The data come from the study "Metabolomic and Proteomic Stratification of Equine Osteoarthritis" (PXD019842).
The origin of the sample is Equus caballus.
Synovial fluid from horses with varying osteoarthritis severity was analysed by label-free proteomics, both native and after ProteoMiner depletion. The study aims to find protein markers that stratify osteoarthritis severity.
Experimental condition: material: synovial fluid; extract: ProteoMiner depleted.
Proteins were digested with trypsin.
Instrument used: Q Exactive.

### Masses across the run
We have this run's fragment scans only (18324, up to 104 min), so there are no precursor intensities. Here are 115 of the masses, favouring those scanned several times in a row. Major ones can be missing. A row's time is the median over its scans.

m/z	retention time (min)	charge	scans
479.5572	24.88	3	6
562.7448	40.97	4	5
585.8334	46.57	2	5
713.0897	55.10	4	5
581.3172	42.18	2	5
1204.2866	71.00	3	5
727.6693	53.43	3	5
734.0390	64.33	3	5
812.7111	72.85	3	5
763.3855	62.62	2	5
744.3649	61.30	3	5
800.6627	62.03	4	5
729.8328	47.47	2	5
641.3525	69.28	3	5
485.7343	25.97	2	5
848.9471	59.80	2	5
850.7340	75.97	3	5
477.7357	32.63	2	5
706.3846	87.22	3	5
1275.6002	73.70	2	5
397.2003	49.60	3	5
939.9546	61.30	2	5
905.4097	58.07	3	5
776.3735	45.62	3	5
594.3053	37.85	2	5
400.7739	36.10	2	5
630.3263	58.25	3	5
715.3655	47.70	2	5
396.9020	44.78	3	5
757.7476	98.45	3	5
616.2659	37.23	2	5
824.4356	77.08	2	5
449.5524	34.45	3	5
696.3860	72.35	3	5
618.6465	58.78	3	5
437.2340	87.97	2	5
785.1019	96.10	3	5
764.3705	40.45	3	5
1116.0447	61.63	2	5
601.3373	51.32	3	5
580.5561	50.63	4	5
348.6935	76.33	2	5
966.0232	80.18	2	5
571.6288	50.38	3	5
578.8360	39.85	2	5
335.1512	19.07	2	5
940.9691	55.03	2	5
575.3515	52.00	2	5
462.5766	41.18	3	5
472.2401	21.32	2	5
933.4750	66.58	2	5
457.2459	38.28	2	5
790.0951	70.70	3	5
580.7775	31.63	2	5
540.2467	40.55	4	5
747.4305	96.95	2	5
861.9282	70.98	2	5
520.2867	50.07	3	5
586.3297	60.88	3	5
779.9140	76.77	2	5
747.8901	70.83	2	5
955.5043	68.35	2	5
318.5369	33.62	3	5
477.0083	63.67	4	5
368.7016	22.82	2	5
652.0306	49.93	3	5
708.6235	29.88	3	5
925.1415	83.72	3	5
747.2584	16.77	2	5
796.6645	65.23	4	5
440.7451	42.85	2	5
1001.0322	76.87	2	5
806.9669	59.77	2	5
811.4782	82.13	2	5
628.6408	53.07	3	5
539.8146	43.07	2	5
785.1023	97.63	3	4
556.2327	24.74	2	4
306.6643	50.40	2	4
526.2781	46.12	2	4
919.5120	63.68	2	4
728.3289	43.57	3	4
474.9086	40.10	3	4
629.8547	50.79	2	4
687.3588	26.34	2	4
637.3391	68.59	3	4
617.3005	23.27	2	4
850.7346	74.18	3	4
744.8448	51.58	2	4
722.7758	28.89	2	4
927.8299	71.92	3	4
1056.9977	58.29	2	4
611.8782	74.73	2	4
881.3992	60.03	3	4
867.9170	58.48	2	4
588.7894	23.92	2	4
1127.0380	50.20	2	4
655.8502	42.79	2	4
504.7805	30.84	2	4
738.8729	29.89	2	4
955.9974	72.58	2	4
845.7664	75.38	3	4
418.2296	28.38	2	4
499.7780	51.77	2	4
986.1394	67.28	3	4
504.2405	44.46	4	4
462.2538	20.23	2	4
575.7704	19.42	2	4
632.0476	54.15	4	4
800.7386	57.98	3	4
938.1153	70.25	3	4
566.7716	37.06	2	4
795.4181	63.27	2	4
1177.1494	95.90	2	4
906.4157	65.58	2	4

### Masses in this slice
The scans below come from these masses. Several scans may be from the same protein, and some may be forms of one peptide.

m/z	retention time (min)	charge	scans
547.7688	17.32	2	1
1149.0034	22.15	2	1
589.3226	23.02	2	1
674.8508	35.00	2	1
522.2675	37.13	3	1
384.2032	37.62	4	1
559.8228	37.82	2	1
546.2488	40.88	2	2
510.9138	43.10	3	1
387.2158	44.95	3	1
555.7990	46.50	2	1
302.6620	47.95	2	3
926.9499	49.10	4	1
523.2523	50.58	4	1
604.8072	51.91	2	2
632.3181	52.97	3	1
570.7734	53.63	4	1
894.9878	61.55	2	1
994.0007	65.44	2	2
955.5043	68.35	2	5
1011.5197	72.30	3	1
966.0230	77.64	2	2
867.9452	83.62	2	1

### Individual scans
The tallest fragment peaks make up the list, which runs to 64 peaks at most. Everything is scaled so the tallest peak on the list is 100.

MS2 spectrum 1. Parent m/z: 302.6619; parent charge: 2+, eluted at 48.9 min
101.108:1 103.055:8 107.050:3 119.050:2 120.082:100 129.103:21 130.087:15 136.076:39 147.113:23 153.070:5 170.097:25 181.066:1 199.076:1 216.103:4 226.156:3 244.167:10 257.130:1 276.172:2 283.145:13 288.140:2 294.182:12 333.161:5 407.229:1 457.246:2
Matched peaks: nothing assigned
Hits: no peptide assigned

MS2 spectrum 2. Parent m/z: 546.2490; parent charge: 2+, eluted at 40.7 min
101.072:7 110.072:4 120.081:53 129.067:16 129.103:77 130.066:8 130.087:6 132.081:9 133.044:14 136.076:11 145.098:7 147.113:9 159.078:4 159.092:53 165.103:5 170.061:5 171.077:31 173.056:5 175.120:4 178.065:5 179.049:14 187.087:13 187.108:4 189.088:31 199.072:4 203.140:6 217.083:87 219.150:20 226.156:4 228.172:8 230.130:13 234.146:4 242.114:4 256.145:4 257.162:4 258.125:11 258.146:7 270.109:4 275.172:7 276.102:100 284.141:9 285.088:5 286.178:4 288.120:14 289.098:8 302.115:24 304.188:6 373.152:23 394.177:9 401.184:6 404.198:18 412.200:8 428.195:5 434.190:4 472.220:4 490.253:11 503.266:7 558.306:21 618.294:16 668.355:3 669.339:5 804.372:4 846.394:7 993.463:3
Matched peaks: 179.05 = y1 +C[Carbamidomethyl] | 276.10 = y2 +P | 404.20 = y3 +K | 503.27 = y4 +V | 618.29 = y5 +D | 804.37 = y6 +W | 217.08 = b2 +TD | 288.12 = b3 +A | 394.18 = y6-NH3++ | 199.07 = b2-H2O | 270.11 = b3-H2O | 189.09 = a2 | 373.15 = internal-DAW | 401.18 = internal-WDV | 472.22 = internal-AWDV | 133.04 = C(cam) immonium | 159.09 = W immonium
Hits:
1. TDAWDVKPC[Carbamidomethyl] | 99%

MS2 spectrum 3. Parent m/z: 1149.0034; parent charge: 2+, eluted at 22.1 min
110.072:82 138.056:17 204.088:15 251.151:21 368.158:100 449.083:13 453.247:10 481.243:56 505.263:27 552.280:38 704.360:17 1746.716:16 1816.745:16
Matched peaks: 505.26 = y4 | 704.36 = y6 +AQ | 1816.75 = y17 | 368.16 = b3 +TEH | 481.24 = b4 +L | 552.28 = b5 +A | 453.25 = a4 | 251.15 = internal-HL | 110.07 = H immonium
Hits:
1. TEHLASC[Carbamidomethyl]SEDSTTSSAQTQEK | 90%

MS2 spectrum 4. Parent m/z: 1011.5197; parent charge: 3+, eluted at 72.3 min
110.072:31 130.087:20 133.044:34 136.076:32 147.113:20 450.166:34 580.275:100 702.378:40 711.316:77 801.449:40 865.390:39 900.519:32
Matched peaks: 147.11 = y1 +K | 702.38 = y6 | 801.45 = y7 +V | 900.52 = y8 +V | 580.28 = b5 | 711.32 = b6 +M | 865.39 = b8 +PG | 130.09 = y1-NH3 | 110.07 = H immonium | 133.04 = C(cam) immonium
Hits:
1. [Acetyl]-ASEIHMPGPVC[Carbamidomethyl]LIENTNGGLVVNQEALK | 90%

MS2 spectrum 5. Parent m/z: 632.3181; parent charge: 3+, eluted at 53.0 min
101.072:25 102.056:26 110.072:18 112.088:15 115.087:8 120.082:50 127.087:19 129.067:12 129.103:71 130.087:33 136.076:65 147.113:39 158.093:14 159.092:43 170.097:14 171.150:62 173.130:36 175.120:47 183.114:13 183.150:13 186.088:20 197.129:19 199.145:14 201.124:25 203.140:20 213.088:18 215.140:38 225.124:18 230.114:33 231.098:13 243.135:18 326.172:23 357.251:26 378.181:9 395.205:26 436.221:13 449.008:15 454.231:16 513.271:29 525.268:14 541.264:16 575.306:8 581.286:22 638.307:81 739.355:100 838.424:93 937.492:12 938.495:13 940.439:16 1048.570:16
Matched peaks: 175.12 = y1 +R | 395.21 = y3 +GY | 581.29 = y4 +W | 638.31 = y5 +G | 739.36 = y6 +T | 838.42 = y7 +V | 937.49 = y8 +V | 243.14 = b2 +EL | 158.09 = y1-NH3 | 378.18 = y3-NH3 | 225.12 = b2-H2O | 326.17 = b3-H2O | 454.23 = b4-H2O | 525.27 = b5-H2O | 940.44 = b9-H2O | 102.06 = a1 | 215.14 = a2 | 129.07 = internal-AG | 171.15 = internal-VV-CO | 173.13 = internal-TV-CO | 183.11 = internal-TV-H2O | 186.09 = internal-GQ | 199.15 = internal-VV | 201.12 = internal-TV | 213.09 = internal-ET-H2O | 230.11 = internal-TQ | 231.10 = internal-ET | 101.07 = Q immonium | 112.09 = R-NH3 immonium | 136.08 = Y immonium | 159.09 = W immonium | 938.50 = y8 13C
Hits:
1. ELTQAGQETVVTGWGYR | 99%

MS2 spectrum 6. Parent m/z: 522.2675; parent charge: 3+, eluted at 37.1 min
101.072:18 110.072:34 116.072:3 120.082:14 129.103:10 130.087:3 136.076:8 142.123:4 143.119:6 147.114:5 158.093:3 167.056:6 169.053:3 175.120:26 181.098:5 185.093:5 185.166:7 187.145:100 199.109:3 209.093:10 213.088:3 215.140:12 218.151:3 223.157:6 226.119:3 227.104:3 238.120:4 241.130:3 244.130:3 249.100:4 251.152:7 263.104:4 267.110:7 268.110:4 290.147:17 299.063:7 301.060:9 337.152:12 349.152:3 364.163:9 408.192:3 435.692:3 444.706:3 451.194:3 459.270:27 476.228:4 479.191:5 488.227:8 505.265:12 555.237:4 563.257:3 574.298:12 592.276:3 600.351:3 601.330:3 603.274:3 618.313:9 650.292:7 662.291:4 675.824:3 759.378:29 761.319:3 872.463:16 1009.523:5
Matched peaks: 175.12 = y1 +R | 459.27 = y4 +GVQ | 574.30 = y5 +N[Deamidated] | 759.38 = y7 +GQ | 872.46 = y8 +L | 1009.52 = y9 +H | 505.27 = y9++ | 618.31 = y11++ +PE | 675.82 = y12++ +D | 215.14 = b2 +TL | 158.09 = y1-NH3 | 187.15 = a2 | 185.09 = internal-DP-CO | 199.11 = internal-PE-CO | 209.09 = internal-PE-H2O | 213.09 = internal-DP | 223.16 = internal-HL-CO | 227.10 = internal-PE | 249.10 = internal-EH-H2O | 251.15 = internal-HL | 267.11 = internal-EH | 364.16 = internal-PEH | 479.19 = internal-DPEH | 101.07 = Q immonium | 110.07 = H immonium
Hits:
1. TLDPEHLGQN[Deamidated]GVQR | 99%

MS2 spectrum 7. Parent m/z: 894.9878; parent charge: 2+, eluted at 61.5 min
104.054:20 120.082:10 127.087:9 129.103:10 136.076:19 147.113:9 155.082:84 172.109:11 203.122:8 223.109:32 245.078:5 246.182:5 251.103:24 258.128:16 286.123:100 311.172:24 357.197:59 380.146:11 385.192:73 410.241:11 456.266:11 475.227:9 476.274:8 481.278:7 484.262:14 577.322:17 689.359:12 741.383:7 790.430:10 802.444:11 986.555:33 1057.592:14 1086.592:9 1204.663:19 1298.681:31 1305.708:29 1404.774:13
Matched peaks: 147.11 = y1 +K | 246.18 = y2 +V | 476.27 = y4 +TE | 577.32 = y5 +T | 790.43 = y7 +NV | 986.56 = y9 +PV | 1057.59 = y10 +A | 1204.66 = y11 +F | 1305.71 = y12 +T | 1404.77 = y13 +V | 155.08 = b2 +PG | 286.12 = b3 +M | 385.19 = b4 +V | 484.26 = b5 +V | 129.10 = y1-H2O | 127.09 = a2 | 258.13 = a3 | 357.20 = a4 | 456.27 = a5 | 311.17 = internal-PVN | 410.24 = internal-PVNV | 104.05 = M immonium | 120.08 = F immonium
Hits:
1. PGMVVTFAPVNVTTEVK | 99%

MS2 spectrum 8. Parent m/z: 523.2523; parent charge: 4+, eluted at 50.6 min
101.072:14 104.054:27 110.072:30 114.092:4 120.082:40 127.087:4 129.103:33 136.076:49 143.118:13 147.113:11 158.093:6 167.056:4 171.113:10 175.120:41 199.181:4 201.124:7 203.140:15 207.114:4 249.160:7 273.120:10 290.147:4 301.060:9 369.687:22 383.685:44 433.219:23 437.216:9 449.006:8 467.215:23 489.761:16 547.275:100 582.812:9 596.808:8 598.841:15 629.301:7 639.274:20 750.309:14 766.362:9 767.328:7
Matched peaks: 175.12 = y1 +R | 290.15 = y2 +D | 437.22 = y3 +F | 639.27 = y5 +DS | 767.33 = y6 +Q | 629.30 = b5 | 766.36 = b6 +H | 383.69 = b6++ | 433.22 = b7++ +V | 489.76 = b8++ +L | 547.28 = b9++ +D | 596.81 = b10++ +V | 158.09 = y1-NH3 | 273.12 = y2-NH3 | 750.31 = y6-NH3 | 101.07 = Q immonium | 104.05 = M immonium | 110.07 = H immonium | 120.08 = F immonium
Hits:
1. DRQQTHVLDVMQDSFDR | 99%

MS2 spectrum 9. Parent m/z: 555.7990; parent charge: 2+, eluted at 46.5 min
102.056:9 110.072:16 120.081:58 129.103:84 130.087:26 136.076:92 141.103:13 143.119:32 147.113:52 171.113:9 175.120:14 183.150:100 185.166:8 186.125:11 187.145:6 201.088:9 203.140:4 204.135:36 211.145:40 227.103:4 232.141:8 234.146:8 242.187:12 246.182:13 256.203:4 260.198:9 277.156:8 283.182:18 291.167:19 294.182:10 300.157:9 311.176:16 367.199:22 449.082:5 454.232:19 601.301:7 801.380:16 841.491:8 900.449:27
Matched peaks: 147.11 = y1 +K | 234.15 = y2 +S | 291.17 = y3 +G | 454.23 = y4 +Y | 601.30 = y5 +F | 801.38 = y7 +AE | 900.45 = y8 +V | 211.15 = b2 +PI | 129.10 = y1-H2O | 130.09 = y1-NH3 | 183.15 = a2 | 143.12 = internal-VA-CO | 171.11 = internal-VA | 201.09 = internal-AE | 300.16 = internal-VAE | 102.06 = E immonium | 120.08 = F immonium | 136.08 = Y immonium
Hits:
1. PIVAEFYGSK | 99%

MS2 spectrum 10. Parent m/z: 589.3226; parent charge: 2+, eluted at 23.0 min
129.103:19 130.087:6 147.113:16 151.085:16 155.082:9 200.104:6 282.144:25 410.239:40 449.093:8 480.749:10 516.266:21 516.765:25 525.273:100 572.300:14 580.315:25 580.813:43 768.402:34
Matched peaks: nothing assigned
Hits: unknown

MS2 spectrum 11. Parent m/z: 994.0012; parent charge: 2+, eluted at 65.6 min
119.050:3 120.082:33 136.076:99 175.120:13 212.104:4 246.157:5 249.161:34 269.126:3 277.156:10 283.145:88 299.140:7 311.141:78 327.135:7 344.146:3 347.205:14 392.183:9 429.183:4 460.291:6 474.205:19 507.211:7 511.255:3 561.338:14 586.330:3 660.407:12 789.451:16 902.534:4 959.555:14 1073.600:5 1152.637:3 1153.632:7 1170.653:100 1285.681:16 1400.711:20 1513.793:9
Matched peaks: 175.12 = y1 +R | 246.16 = y2 +A | 347.21 = y3 +T | 460.29 = y4 +I | 561.34 = y5 +T | 660.41 = y6 +V | 789.45 = y7 +E | 902.53 = y8 +L | 959.56 = y9 +G | 1073.60 = y10 +N | 1170.65 = y11 +P | 1285.68 = y12 +D | 1400.71 = y13 +D | 1513.79 = y14 +I | 311.14 = b2 +FY | 474.21 = b3 +Y | 1152.64 = y11-H2O | 1153.63 = y11-NH3 | 283.15 = a2 | 212.10 = internal-PN | 249.16 = internal-YI-CO | 269.13 = internal-PNG | 277.16 = internal-YI | 299.14 = internal-YY-CO | 327.14 = internal-YY | 344.15 = internal-IDD | 392.18 = internal-YID | 507.21 = internal-YIDD | 511.26 = internal-PNGLE | 120.08 = F immonium | 136.08 = Y immonium
Hits:
1. FYYIDDPNGLEVTITAR | 99%

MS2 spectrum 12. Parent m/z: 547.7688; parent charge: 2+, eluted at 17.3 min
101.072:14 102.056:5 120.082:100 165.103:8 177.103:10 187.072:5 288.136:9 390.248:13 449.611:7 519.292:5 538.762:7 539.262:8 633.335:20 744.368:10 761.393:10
Matched peaks: 390.25 = y3 +SRK | 519.29 = y4 +E | 633.34 = y5 +N | 761.39 = y6 +Q | 187.07 = b2 +EG | 744.37 = y6-NH3 | 102.06 = a1 | 538.76 = precursor-H2O++ | 101.07 = Q immonium | 120.08 = F immonium | 539.26 = precursor-H2O++ 13C
Hits:
1. EGFQNESRK | 99%

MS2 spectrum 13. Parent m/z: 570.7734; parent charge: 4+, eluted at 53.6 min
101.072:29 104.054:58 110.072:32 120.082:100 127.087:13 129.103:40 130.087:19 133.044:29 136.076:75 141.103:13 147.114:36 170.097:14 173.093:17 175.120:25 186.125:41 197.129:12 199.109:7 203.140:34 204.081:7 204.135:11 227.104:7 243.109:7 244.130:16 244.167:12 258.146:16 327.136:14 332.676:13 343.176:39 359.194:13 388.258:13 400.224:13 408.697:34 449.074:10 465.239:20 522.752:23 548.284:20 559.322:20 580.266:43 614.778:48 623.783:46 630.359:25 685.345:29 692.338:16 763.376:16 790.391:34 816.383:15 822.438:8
Matched peaks: 147.11 = y1 +K | 388.26 = y3 +LQ | 559.32 = y5 +GN | 630.36 = y6 +A | 790.39 = y7 +C[Carbamidomethyl] | 548.28 = b4 | 685.35 = b5 +H | 343.18 = b5++ | 816.38 = b6 +M | 408.70 = b6++ | 465.24 = b7++ +I | 522.75 = b8++ +D | 580.27 = b9++ +D | 623.78 = b10++ +S | 129.10 = y1-H2O | 130.09 = y1-NH3 | 258.15 = y2-NH3 | 127.09 = b2-NH3++ | 614.78 = b10-H2O++ | 243.11 = internal-AGN | 101.07 = Q immonium | 104.05 = M immonium | 110.07 = H immonium | 133.04 = C(cam) immonium | 136.08 = Y immonium
Hits:
1. RLYDHMIDDSMIC[Carbamidomethyl]AGNLQK | 99%

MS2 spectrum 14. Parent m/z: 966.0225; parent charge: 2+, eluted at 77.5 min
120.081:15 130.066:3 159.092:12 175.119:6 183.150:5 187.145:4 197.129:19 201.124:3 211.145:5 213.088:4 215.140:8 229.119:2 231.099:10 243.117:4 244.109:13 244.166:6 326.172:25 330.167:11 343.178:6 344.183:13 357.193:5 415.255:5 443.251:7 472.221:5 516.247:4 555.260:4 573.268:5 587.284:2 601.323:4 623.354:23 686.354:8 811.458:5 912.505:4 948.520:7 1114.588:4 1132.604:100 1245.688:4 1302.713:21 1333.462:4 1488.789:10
Matched peaks: 175.12 = y1 +R | 623.35 = y5 | 948.52 = y8 +PID | 1132.60 = y10 +PS | 1245.69 = y11 +I | 1302.71 = y12 +G | 1488.79 = y13 +W | 215.14 = b2 +IT | 344.18 = b3 +E | 443.25 = b4 +V | 686.35 = b6 +WG | 1114.59 = y10-H2O | 197.13 = b2-H2O | 326.17 = b3-H2O | 187.15 = a2 | 415.26 = a4 | 183.15 = internal-IP-CO | 201.12 = internal-TV | 211.15 = internal-IP | 213.09 = internal-TE-H2O | 229.12 = internal-EV | 231.10 = internal-TE | 244.11 = internal-WG | 330.17 = internal-TEV | 343.18 = internal-VWG | 357.19 = internal-WGI | 472.22 = internal-EVWG | 516.25 = internal-TEVW | 120.08 = F immonium | 159.09 = W immonium
Hits:
1. ITEVWGIPSPIDTVFTR | 99%

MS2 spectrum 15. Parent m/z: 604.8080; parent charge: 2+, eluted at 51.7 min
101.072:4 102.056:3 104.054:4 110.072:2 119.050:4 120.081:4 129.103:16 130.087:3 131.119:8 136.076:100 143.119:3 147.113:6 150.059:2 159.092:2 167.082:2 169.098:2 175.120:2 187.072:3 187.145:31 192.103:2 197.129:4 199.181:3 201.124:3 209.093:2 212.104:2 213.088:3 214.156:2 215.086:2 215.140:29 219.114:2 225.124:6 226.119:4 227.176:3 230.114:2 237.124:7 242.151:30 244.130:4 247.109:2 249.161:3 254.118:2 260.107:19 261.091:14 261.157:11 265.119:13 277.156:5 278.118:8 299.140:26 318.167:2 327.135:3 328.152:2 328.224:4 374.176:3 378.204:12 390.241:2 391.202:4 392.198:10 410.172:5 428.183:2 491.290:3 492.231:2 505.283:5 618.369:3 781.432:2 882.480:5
Matched peaks: 147.11 = y1 +K | 261.16 = y2 +N | 392.20 = y3 +M | 505.28 = y4 +I | 618.37 = y5 +L | 781.43 = y6 +Y | 882.48 = y7 +T | 327.14 = b2 +YY | 428.18 = b3 +T | 129.10 = y1-H2O | 130.09 = y1-NH3 | 244.13 = y2-NH3 | 410.17 = b3-H2O | 299.14 = a2 | 378.20 = internal-TYL | 390.24 = internal-YLI | 491.29 = internal-TYLI | 104.05 = M immonium | 136.08 = Y immonium
Hits:
1. YYTYLIMNK | 99%

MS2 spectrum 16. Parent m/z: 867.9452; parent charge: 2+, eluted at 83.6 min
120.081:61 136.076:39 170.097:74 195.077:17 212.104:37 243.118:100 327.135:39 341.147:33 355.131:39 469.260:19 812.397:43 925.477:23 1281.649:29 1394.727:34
Matched peaks: 469.26 = y3 +FFR | 812.40 = y6 +LDD | 925.48 = y7 +L | 1281.65 = y10 +ENL | 1394.73 = y11 +L | 212.10 = b2 +NP | 341.15 = b3 +E | 195.08 = b2-NH3 | 120.08 = F immonium
Hits:
1. NPELENLLLDDFFR | 90%

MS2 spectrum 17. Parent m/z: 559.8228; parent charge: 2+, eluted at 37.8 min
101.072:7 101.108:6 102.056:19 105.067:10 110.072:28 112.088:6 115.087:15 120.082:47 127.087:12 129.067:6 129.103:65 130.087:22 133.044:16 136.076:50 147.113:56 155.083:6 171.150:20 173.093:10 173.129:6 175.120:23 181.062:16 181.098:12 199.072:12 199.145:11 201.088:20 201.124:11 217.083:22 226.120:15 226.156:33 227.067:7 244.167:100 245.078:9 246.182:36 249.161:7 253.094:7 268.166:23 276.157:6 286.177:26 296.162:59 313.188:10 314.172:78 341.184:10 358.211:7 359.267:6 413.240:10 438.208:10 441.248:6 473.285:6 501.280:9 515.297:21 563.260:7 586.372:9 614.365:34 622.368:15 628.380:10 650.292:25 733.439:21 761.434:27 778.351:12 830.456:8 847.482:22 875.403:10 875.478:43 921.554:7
Matched peaks: 147.11 = y1 +K | 244.17 = y2 +P | 358.21 = y3 +N | 501.28 = b4 | 614.37 = b5 +L | 761.43 = b6 +F | 875.48 = b7 +N | 129.10 = y1-H2O | 130.09 = y1-NH3 | 226.16 = y2-H2O | 341.18 = y3-NH3 | 473.29 = a4 | 586.37 = a5 | 733.44 = a6 | 847.48 = a7 | 101.11 = K immonium | 112.09 = R-NH3 immonium | 120.08 = F immonium
Hits:
1. [Carbamidomethyl]-RSSLLFNPK | 30%
2. other | 70%

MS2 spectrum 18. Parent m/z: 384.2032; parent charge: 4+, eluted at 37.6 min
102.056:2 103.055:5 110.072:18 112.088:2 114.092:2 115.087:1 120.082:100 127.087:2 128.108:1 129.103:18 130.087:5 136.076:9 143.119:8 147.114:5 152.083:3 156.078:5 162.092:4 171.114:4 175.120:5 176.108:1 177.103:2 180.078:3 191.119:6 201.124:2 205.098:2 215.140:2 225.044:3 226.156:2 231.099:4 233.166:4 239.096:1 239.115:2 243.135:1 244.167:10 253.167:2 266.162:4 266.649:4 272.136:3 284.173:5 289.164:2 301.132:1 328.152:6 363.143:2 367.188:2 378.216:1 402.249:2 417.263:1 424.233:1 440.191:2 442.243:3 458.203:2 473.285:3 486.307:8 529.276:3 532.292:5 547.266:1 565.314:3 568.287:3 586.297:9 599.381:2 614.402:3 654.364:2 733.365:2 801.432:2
Matched peaks: 147.11 = y1 +K | 284.17 = y2 +H | 442.24 = y4 +GT | 529.28 = y5 +S | 586.30 = y6 +G | 733.37 = y7 +F | 367.19 = y7++ | 417.26 = b3 +FLR | 532.29 = b4 +D | 266.65 = b4++ | 801.43 = b7 +PTA | 129.10 = y1-H2O | 130.09 = y1-NH3 | 266.16 = y2-H2O | 424.23 = y4-H2O | 568.29 = y6-H2O | 233.17 = a2 | 177.10 = internal-FG-CO | 205.10 = internal-FG | 239.12 = internal-TH | 272.14 = internal-RD | 110.07 = H immonium | 112.09 = R-NH3 immonium | 120.08 = F immonium
Hits:
1. FLRDPTAFGSGTHK | 99%

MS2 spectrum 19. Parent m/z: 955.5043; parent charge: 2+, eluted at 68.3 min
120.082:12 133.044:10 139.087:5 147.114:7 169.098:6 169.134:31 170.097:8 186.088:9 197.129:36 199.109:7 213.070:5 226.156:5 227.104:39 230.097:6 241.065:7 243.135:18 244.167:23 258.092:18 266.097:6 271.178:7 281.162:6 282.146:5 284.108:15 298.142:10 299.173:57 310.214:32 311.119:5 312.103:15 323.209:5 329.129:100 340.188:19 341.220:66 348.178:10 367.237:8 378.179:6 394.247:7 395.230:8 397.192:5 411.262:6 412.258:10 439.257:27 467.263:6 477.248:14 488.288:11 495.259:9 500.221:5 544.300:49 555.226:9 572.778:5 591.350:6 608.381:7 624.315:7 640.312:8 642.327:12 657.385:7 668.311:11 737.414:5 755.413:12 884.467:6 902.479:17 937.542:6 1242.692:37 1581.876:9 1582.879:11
Matched peaks: 147.11 = y1 +K | 244.17 = y2 +P | 341.22 = y3 +P | 488.29 = y4 +F | 1242.69 = y12 | 1581.88 = y15 +PEL | 258.09 = b2 +C[Carbamidomethyl]P | 329.13 = b3 +A | 555.23 = b5 +PE | 668.31 = b6 +L | 226.16 = y2-H2O | 323.21 = y3-H2O | 311.12 = b3-H2O | 133.04 = a1 | 230.10 = a2 | 640.31 = a6 | 298.14 = internal-APE | 340.19 = internal-PEL | 495.26 = internal-PGGPSV | 120.08 = F immonium | 1582.88 = y15 13C
Hits:
1. C[Carbamidomethyl]PAPELPGGPSVFIFPPK | 90%

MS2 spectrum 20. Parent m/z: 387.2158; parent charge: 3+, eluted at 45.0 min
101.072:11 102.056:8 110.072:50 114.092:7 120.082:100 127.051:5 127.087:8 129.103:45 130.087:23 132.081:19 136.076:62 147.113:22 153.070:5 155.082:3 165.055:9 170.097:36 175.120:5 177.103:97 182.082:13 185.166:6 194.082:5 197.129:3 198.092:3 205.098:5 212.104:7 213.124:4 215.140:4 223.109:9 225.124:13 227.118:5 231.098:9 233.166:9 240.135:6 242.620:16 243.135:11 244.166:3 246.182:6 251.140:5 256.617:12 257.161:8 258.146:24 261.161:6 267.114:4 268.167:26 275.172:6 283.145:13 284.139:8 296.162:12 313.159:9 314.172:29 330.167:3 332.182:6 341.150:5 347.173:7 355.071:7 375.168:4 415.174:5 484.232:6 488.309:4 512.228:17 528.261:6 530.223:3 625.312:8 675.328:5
Matched peaks: 147.11 = y1 +K | 275.17 = y2 +Q | 268.17 = y4++ +FI | 155.08 = b2 +PG | 212.10 = b3 +G | 375.17 = b4 +Y | 512.23 = b5 +H | 256.62 = b5++ | 625.31 = b6 +L | 313.16 = b6++ | 129.10 = y1-H2O | 130.09 = y1-NH3 | 257.16 = y2-H2O | 258.15 = y2-NH3 | 127.09 = a2 | 347.17 = a4 | 484.23 = a5 | 233.17 = internal-LF-CO | 261.16 = internal-LF | 415.17 = internal-GGYH | 101.07 = Q immonium | 110.07 = H immonium | 120.08 = F immonium | 136.08 = Y immonium
Hits:
1. PGGYHLFIQK | 99%

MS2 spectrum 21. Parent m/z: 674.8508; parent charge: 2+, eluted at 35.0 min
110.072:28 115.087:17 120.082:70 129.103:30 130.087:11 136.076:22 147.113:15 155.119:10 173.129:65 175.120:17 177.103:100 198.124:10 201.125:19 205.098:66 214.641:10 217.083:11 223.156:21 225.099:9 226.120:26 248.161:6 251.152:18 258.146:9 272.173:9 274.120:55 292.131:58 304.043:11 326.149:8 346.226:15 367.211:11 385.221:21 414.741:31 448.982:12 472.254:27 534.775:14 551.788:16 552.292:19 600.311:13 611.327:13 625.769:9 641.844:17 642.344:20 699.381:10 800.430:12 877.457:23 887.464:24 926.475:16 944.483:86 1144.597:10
Matched peaks: 147.11 = y1 +K | 248.16 = y2 +T | 385.22 = y3 +H | 472.25 = y4 +S | 600.31 = y5 +Q | 699.38 = y6 +V | 800.43 = y7 +T | 887.46 = y8 +S | 944.48 = y9 +G | 1144.60 = y11 +SL | 205.10 = b2 +GF | 292.13 = b3 +S | 129.10 = y1-H2O | 130.09 = y1-NH3 | 367.21 = y3-H2O | 926.48 = y9-H2O | 274.12 = b3-H2O | 177.10 = a2 | 173.13 = internal-SL-CO | 201.13 = internal-SL | 225.10 = internal-SH | 258.15 = internal-SLG | 326.15 = internal-SHT | 110.07 = H immonium | 120.08 = F immonium
Hits:
1. GFSLGSTVQSHTK | 99%

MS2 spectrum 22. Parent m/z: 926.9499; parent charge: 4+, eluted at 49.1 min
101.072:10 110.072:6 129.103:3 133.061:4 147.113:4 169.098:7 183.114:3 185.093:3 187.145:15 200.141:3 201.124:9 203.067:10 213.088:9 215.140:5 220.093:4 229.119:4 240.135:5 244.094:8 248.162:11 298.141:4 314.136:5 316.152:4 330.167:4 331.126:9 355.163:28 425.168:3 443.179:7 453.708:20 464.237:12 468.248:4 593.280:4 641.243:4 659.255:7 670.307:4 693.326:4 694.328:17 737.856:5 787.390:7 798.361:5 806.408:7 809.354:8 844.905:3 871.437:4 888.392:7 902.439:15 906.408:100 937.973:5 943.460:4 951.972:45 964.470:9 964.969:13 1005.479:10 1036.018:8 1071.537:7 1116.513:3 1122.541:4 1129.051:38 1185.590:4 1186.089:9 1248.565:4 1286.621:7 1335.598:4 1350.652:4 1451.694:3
Matched peaks: 147.11 = y1 +K | 248.16 = y2 +T | 464.24 = y4 +SE | 593.28 = y5 +E | 694.33 = y6 +T | 809.35 = y7 +D | 906.41 = y8 +P | 453.71 = y8++ | 1005.48 = y9 +V | 1248.57 = y11 +DQ | 1335.60 = y12 +S | 215.14 = b2 +TL | 330.17 = b3 +D | 693.33 = b6 +PEH | 806.41 = b7 +L | 902.44 = b16++ | 951.97 = b17++ +V | 1036.02 = b19++ +PA | 1071.54 = b20++ +A | 1129.05 = b21++ +D | 1185.59 = b22++ +L | 1286.62 = b24++ +SD | 1350.65 = b25++ +Q | 129.10 = y1-H2O | 888.39 = y8-H2O | 1116.51 = y10-NH3 | 943.46 = b17-NH3++ | 187.15 = a2 | 169.10 = internal-PA | 183.11 = internal-LS-H2O | 185.09 = internal-DP-CO | 201.12 = internal-LS | 203.07 = internal-SD | 213.09 = internal-DP | 229.12 = internal-LD | 240.14 = internal-PAA | 244.09 = internal-DQ | 298.14 = internal-DLS-H2O | 314.14 = internal-PDT | 316.15 = internal-DLS | 331.13 = internal-SDQ | 355.16 = internal-PAAD | 443.18 = internal-PDTE | 468.25 = internal-PAADL | 659.26 = internal-PDTESE | 101.07 = Q immonium | 110.07 = H immonium | 1186.09 = b22++ 13C
Hits:
1. TLDPEHLGQNGVQREEVPAADLSDQVPDTESETK | 99%

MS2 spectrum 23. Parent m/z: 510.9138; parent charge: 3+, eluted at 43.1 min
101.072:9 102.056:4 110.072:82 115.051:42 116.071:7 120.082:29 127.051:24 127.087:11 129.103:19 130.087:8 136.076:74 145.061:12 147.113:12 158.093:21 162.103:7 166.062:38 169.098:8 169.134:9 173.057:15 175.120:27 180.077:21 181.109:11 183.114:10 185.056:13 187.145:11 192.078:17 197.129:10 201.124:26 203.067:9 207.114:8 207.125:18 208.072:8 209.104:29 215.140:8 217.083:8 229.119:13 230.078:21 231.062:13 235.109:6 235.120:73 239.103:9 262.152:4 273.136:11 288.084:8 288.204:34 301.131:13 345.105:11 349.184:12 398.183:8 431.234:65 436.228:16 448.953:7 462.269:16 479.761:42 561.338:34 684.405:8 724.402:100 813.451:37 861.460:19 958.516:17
Matched peaks: 175.12 = y1 +R | 262.15 = y2 +S | 349.18 = y3 +S | 462.27 = y4 +L | 561.34 = y5 +V | 724.40 = y6 +Y | 861.46 = y7 +H | 431.23 = y7++ | 958.52 = y8 +P | 479.76 = y8++ | 115.05 = b2 +GG | 230.08 = b3 +D | 345.11 = b4 +D | 158.09 = y1-NH3 | 145.06 = internal-GD-CO | 173.06 = internal-GD | 183.11 = internal-LS-H2O | 201.12 = internal-LS | 203.07 = internal-DD-CO | 207.13 = internal-PH-CO | 229.12 = internal-DL | 231.06 = internal-DD | 235.12 = internal-PH | 273.14 = internal-HY-CO | 288.08 = internal-GDD | 301.13 = internal-HY | 398.18 = internal-PHY | 110.07 = H immonium | 136.08 = Y immonium
Hits:
1. GGDDLDPHYVLSSR | 99%

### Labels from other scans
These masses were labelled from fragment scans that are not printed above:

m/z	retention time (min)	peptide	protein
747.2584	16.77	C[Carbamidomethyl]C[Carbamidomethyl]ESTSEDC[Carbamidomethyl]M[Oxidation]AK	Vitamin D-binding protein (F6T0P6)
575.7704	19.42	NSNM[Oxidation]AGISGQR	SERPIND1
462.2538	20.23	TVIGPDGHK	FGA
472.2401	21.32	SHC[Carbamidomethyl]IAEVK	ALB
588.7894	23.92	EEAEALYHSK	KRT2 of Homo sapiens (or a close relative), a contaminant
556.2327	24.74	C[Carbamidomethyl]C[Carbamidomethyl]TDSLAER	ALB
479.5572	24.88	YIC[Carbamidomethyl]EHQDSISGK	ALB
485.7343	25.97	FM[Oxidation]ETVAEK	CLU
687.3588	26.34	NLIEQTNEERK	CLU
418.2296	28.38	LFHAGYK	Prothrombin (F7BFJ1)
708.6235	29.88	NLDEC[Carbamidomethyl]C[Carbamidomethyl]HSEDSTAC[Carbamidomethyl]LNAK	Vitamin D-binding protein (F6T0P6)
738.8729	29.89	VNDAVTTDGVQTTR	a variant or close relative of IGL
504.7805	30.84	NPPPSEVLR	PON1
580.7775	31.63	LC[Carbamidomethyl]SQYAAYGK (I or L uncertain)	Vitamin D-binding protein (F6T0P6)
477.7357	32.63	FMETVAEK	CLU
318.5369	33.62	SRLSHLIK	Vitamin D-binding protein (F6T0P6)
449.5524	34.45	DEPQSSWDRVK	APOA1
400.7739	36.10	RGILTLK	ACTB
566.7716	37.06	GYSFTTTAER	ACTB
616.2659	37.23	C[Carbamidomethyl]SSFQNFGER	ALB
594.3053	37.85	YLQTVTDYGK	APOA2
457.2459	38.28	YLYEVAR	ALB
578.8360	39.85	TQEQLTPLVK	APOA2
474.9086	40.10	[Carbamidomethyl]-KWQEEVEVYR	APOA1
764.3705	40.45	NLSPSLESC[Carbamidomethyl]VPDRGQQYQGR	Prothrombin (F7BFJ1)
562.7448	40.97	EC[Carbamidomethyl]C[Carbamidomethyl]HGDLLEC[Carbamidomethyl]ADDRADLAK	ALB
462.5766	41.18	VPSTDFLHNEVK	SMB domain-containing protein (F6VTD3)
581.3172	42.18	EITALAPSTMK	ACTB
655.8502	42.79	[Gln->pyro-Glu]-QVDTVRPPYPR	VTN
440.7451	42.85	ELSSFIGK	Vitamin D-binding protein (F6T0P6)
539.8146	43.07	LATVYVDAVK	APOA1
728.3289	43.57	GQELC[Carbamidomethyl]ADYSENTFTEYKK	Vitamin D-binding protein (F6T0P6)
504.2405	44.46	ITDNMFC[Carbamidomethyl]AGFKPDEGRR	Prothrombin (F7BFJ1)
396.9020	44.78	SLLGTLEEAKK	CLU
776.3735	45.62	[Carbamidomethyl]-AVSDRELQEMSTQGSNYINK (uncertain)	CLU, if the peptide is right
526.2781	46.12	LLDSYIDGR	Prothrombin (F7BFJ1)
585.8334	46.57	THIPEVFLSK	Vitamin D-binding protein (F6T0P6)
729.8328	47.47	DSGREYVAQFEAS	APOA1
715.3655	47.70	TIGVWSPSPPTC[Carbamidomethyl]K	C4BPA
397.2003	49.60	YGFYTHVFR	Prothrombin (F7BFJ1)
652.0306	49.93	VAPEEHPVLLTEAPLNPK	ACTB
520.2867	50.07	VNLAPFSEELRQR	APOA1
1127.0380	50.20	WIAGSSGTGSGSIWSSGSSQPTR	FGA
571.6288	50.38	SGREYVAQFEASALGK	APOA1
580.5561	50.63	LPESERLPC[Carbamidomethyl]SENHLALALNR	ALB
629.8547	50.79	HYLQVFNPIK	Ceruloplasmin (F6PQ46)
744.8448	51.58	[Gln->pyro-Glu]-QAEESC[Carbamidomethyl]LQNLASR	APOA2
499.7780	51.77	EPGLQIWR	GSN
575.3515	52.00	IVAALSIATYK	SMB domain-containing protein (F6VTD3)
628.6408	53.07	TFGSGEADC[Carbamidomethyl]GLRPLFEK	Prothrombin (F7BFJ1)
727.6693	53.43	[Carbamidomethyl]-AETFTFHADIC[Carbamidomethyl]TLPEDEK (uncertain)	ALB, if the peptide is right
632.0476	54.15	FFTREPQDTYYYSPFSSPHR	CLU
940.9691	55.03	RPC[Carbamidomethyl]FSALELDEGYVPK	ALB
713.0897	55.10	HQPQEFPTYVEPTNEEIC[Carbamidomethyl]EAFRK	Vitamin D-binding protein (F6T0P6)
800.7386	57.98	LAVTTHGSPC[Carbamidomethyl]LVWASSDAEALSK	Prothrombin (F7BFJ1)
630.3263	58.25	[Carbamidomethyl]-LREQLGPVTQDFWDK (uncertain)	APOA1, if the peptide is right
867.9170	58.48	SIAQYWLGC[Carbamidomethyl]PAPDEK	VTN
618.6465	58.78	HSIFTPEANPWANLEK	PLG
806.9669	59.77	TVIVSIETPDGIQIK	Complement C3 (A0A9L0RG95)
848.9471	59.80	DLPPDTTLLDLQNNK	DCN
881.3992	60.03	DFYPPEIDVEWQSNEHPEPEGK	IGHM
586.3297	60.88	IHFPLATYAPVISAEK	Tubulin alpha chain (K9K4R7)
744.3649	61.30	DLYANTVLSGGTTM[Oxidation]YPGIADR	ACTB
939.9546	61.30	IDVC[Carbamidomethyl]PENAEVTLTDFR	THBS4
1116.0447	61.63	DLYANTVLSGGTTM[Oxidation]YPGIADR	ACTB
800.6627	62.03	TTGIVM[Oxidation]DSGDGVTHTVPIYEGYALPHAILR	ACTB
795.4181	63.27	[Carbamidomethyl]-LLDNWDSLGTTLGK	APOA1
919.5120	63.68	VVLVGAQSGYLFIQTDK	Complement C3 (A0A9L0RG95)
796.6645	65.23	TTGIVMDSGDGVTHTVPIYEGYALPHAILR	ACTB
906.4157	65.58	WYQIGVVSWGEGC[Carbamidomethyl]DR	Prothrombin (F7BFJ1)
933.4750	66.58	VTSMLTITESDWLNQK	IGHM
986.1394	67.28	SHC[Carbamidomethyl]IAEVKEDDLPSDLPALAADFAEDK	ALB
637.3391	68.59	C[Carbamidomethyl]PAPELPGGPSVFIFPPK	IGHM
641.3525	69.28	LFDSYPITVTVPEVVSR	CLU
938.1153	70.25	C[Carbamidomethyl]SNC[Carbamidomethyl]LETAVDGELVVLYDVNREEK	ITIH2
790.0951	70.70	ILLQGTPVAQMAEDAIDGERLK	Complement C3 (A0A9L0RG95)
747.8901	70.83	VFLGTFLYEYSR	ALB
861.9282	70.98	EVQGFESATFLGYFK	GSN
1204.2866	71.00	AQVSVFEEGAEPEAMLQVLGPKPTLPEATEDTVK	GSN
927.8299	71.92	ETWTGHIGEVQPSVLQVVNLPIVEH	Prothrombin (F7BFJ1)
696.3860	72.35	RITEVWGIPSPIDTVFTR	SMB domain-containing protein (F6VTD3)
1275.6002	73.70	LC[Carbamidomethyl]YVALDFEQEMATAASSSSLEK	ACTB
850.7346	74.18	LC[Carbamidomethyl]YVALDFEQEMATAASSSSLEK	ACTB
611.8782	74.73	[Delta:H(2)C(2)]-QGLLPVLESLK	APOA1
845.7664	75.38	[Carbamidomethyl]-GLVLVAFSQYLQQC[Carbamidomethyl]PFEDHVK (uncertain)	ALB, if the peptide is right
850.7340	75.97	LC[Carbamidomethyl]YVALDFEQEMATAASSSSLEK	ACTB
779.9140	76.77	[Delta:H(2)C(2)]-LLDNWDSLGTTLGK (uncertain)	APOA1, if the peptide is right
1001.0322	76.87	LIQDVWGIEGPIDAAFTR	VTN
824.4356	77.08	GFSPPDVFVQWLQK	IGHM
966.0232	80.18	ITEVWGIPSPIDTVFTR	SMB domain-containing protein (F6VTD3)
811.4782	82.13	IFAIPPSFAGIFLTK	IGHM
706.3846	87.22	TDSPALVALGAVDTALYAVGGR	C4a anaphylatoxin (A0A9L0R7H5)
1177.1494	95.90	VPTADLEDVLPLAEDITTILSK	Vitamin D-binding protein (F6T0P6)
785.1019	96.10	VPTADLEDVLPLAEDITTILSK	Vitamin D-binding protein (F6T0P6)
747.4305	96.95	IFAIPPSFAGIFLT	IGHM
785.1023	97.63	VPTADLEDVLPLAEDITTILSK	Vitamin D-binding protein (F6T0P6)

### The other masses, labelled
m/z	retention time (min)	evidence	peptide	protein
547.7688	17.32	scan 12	EGFQNESRK	GBP1
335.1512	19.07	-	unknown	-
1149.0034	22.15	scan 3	TEHLASC[Carbamidomethyl]SEDSTTSSAQTQEK	KNG1
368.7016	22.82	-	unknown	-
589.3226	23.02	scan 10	unknown	-
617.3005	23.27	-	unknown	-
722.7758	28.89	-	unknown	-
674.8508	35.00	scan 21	GFSLGSTVQSHTK	GBP1
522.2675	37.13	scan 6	TLDPEHLGQN[Deamidated]GVQR	Complement C3 (A0A9L0RG95)
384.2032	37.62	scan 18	FLRDPTAFGSGTHK	HAPLN1
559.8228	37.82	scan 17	[Carbamidomethyl]-RSSLLFNPK (only a guess)	CLU, if the peptide is right
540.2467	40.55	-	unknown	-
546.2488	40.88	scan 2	TDAWDVKPC[Carbamidomethyl]	APOH
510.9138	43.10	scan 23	GGDDLDPHYVLSSR	CKM
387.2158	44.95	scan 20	PGGYHLFIQK	GBP1
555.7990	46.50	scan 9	PIVAEFYGSK	a variant or close relative of TF
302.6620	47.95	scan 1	unknown	-
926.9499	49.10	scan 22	TLDPEHLGQNGVQREEVPAADLSDQVPDTESETK	Complement C3 (A0A9L0RG95)
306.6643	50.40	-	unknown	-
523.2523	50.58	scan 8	DRQQTHVLDVMQDSFDR	CLU
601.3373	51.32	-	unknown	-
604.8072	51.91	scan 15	YYTYLIMNK	Complement C3 (A0A9L0RG95)
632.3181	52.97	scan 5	ELTQAGQETVVTGWGYR	PROC
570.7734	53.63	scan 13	RLYDHMIDDSMIC[Carbamidomethyl]AGNLQK	HABP2
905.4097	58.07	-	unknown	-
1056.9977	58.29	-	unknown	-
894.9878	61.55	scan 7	PGMVVTFAPVNVTTEVK	EEF1A1
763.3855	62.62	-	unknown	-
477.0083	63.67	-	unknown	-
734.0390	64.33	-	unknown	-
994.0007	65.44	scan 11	FYYIDDPNGLEVTITAR	Complement C3 (A0A9L0RG95)
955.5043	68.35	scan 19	C[Carbamidomethyl]PAPELPGGPSVFIFPPK	IGHM
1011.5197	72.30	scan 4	[Acetyl]-ASEIHMPGPVC[Carbamidomethyl]LIENTNGGLVVNQEALK	GBP1
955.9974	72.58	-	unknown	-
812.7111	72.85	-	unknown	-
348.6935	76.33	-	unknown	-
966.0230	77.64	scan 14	ITEVWGIPSPIDTVFTR	SMB domain-containing protein (F6VTD3)
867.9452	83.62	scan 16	NPELENLLLDDFFR	PGD
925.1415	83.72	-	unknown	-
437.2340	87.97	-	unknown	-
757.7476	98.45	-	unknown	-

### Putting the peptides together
- Scans 4, 12, 20 and 21: 4 peptides of Guanylate binding protein 1 (GBP1, F7D8W6). These scans cover residues 2-29, 64-76, 428-437 and 561-569 of its 594 residues.
- Scans 6, 11, 15 and 22: 4 peptides of Complement C3 (C3, A0A9L0RG95). These scans cover residues 315-331, 561-569 and 1019-1052 of its 1736 residues.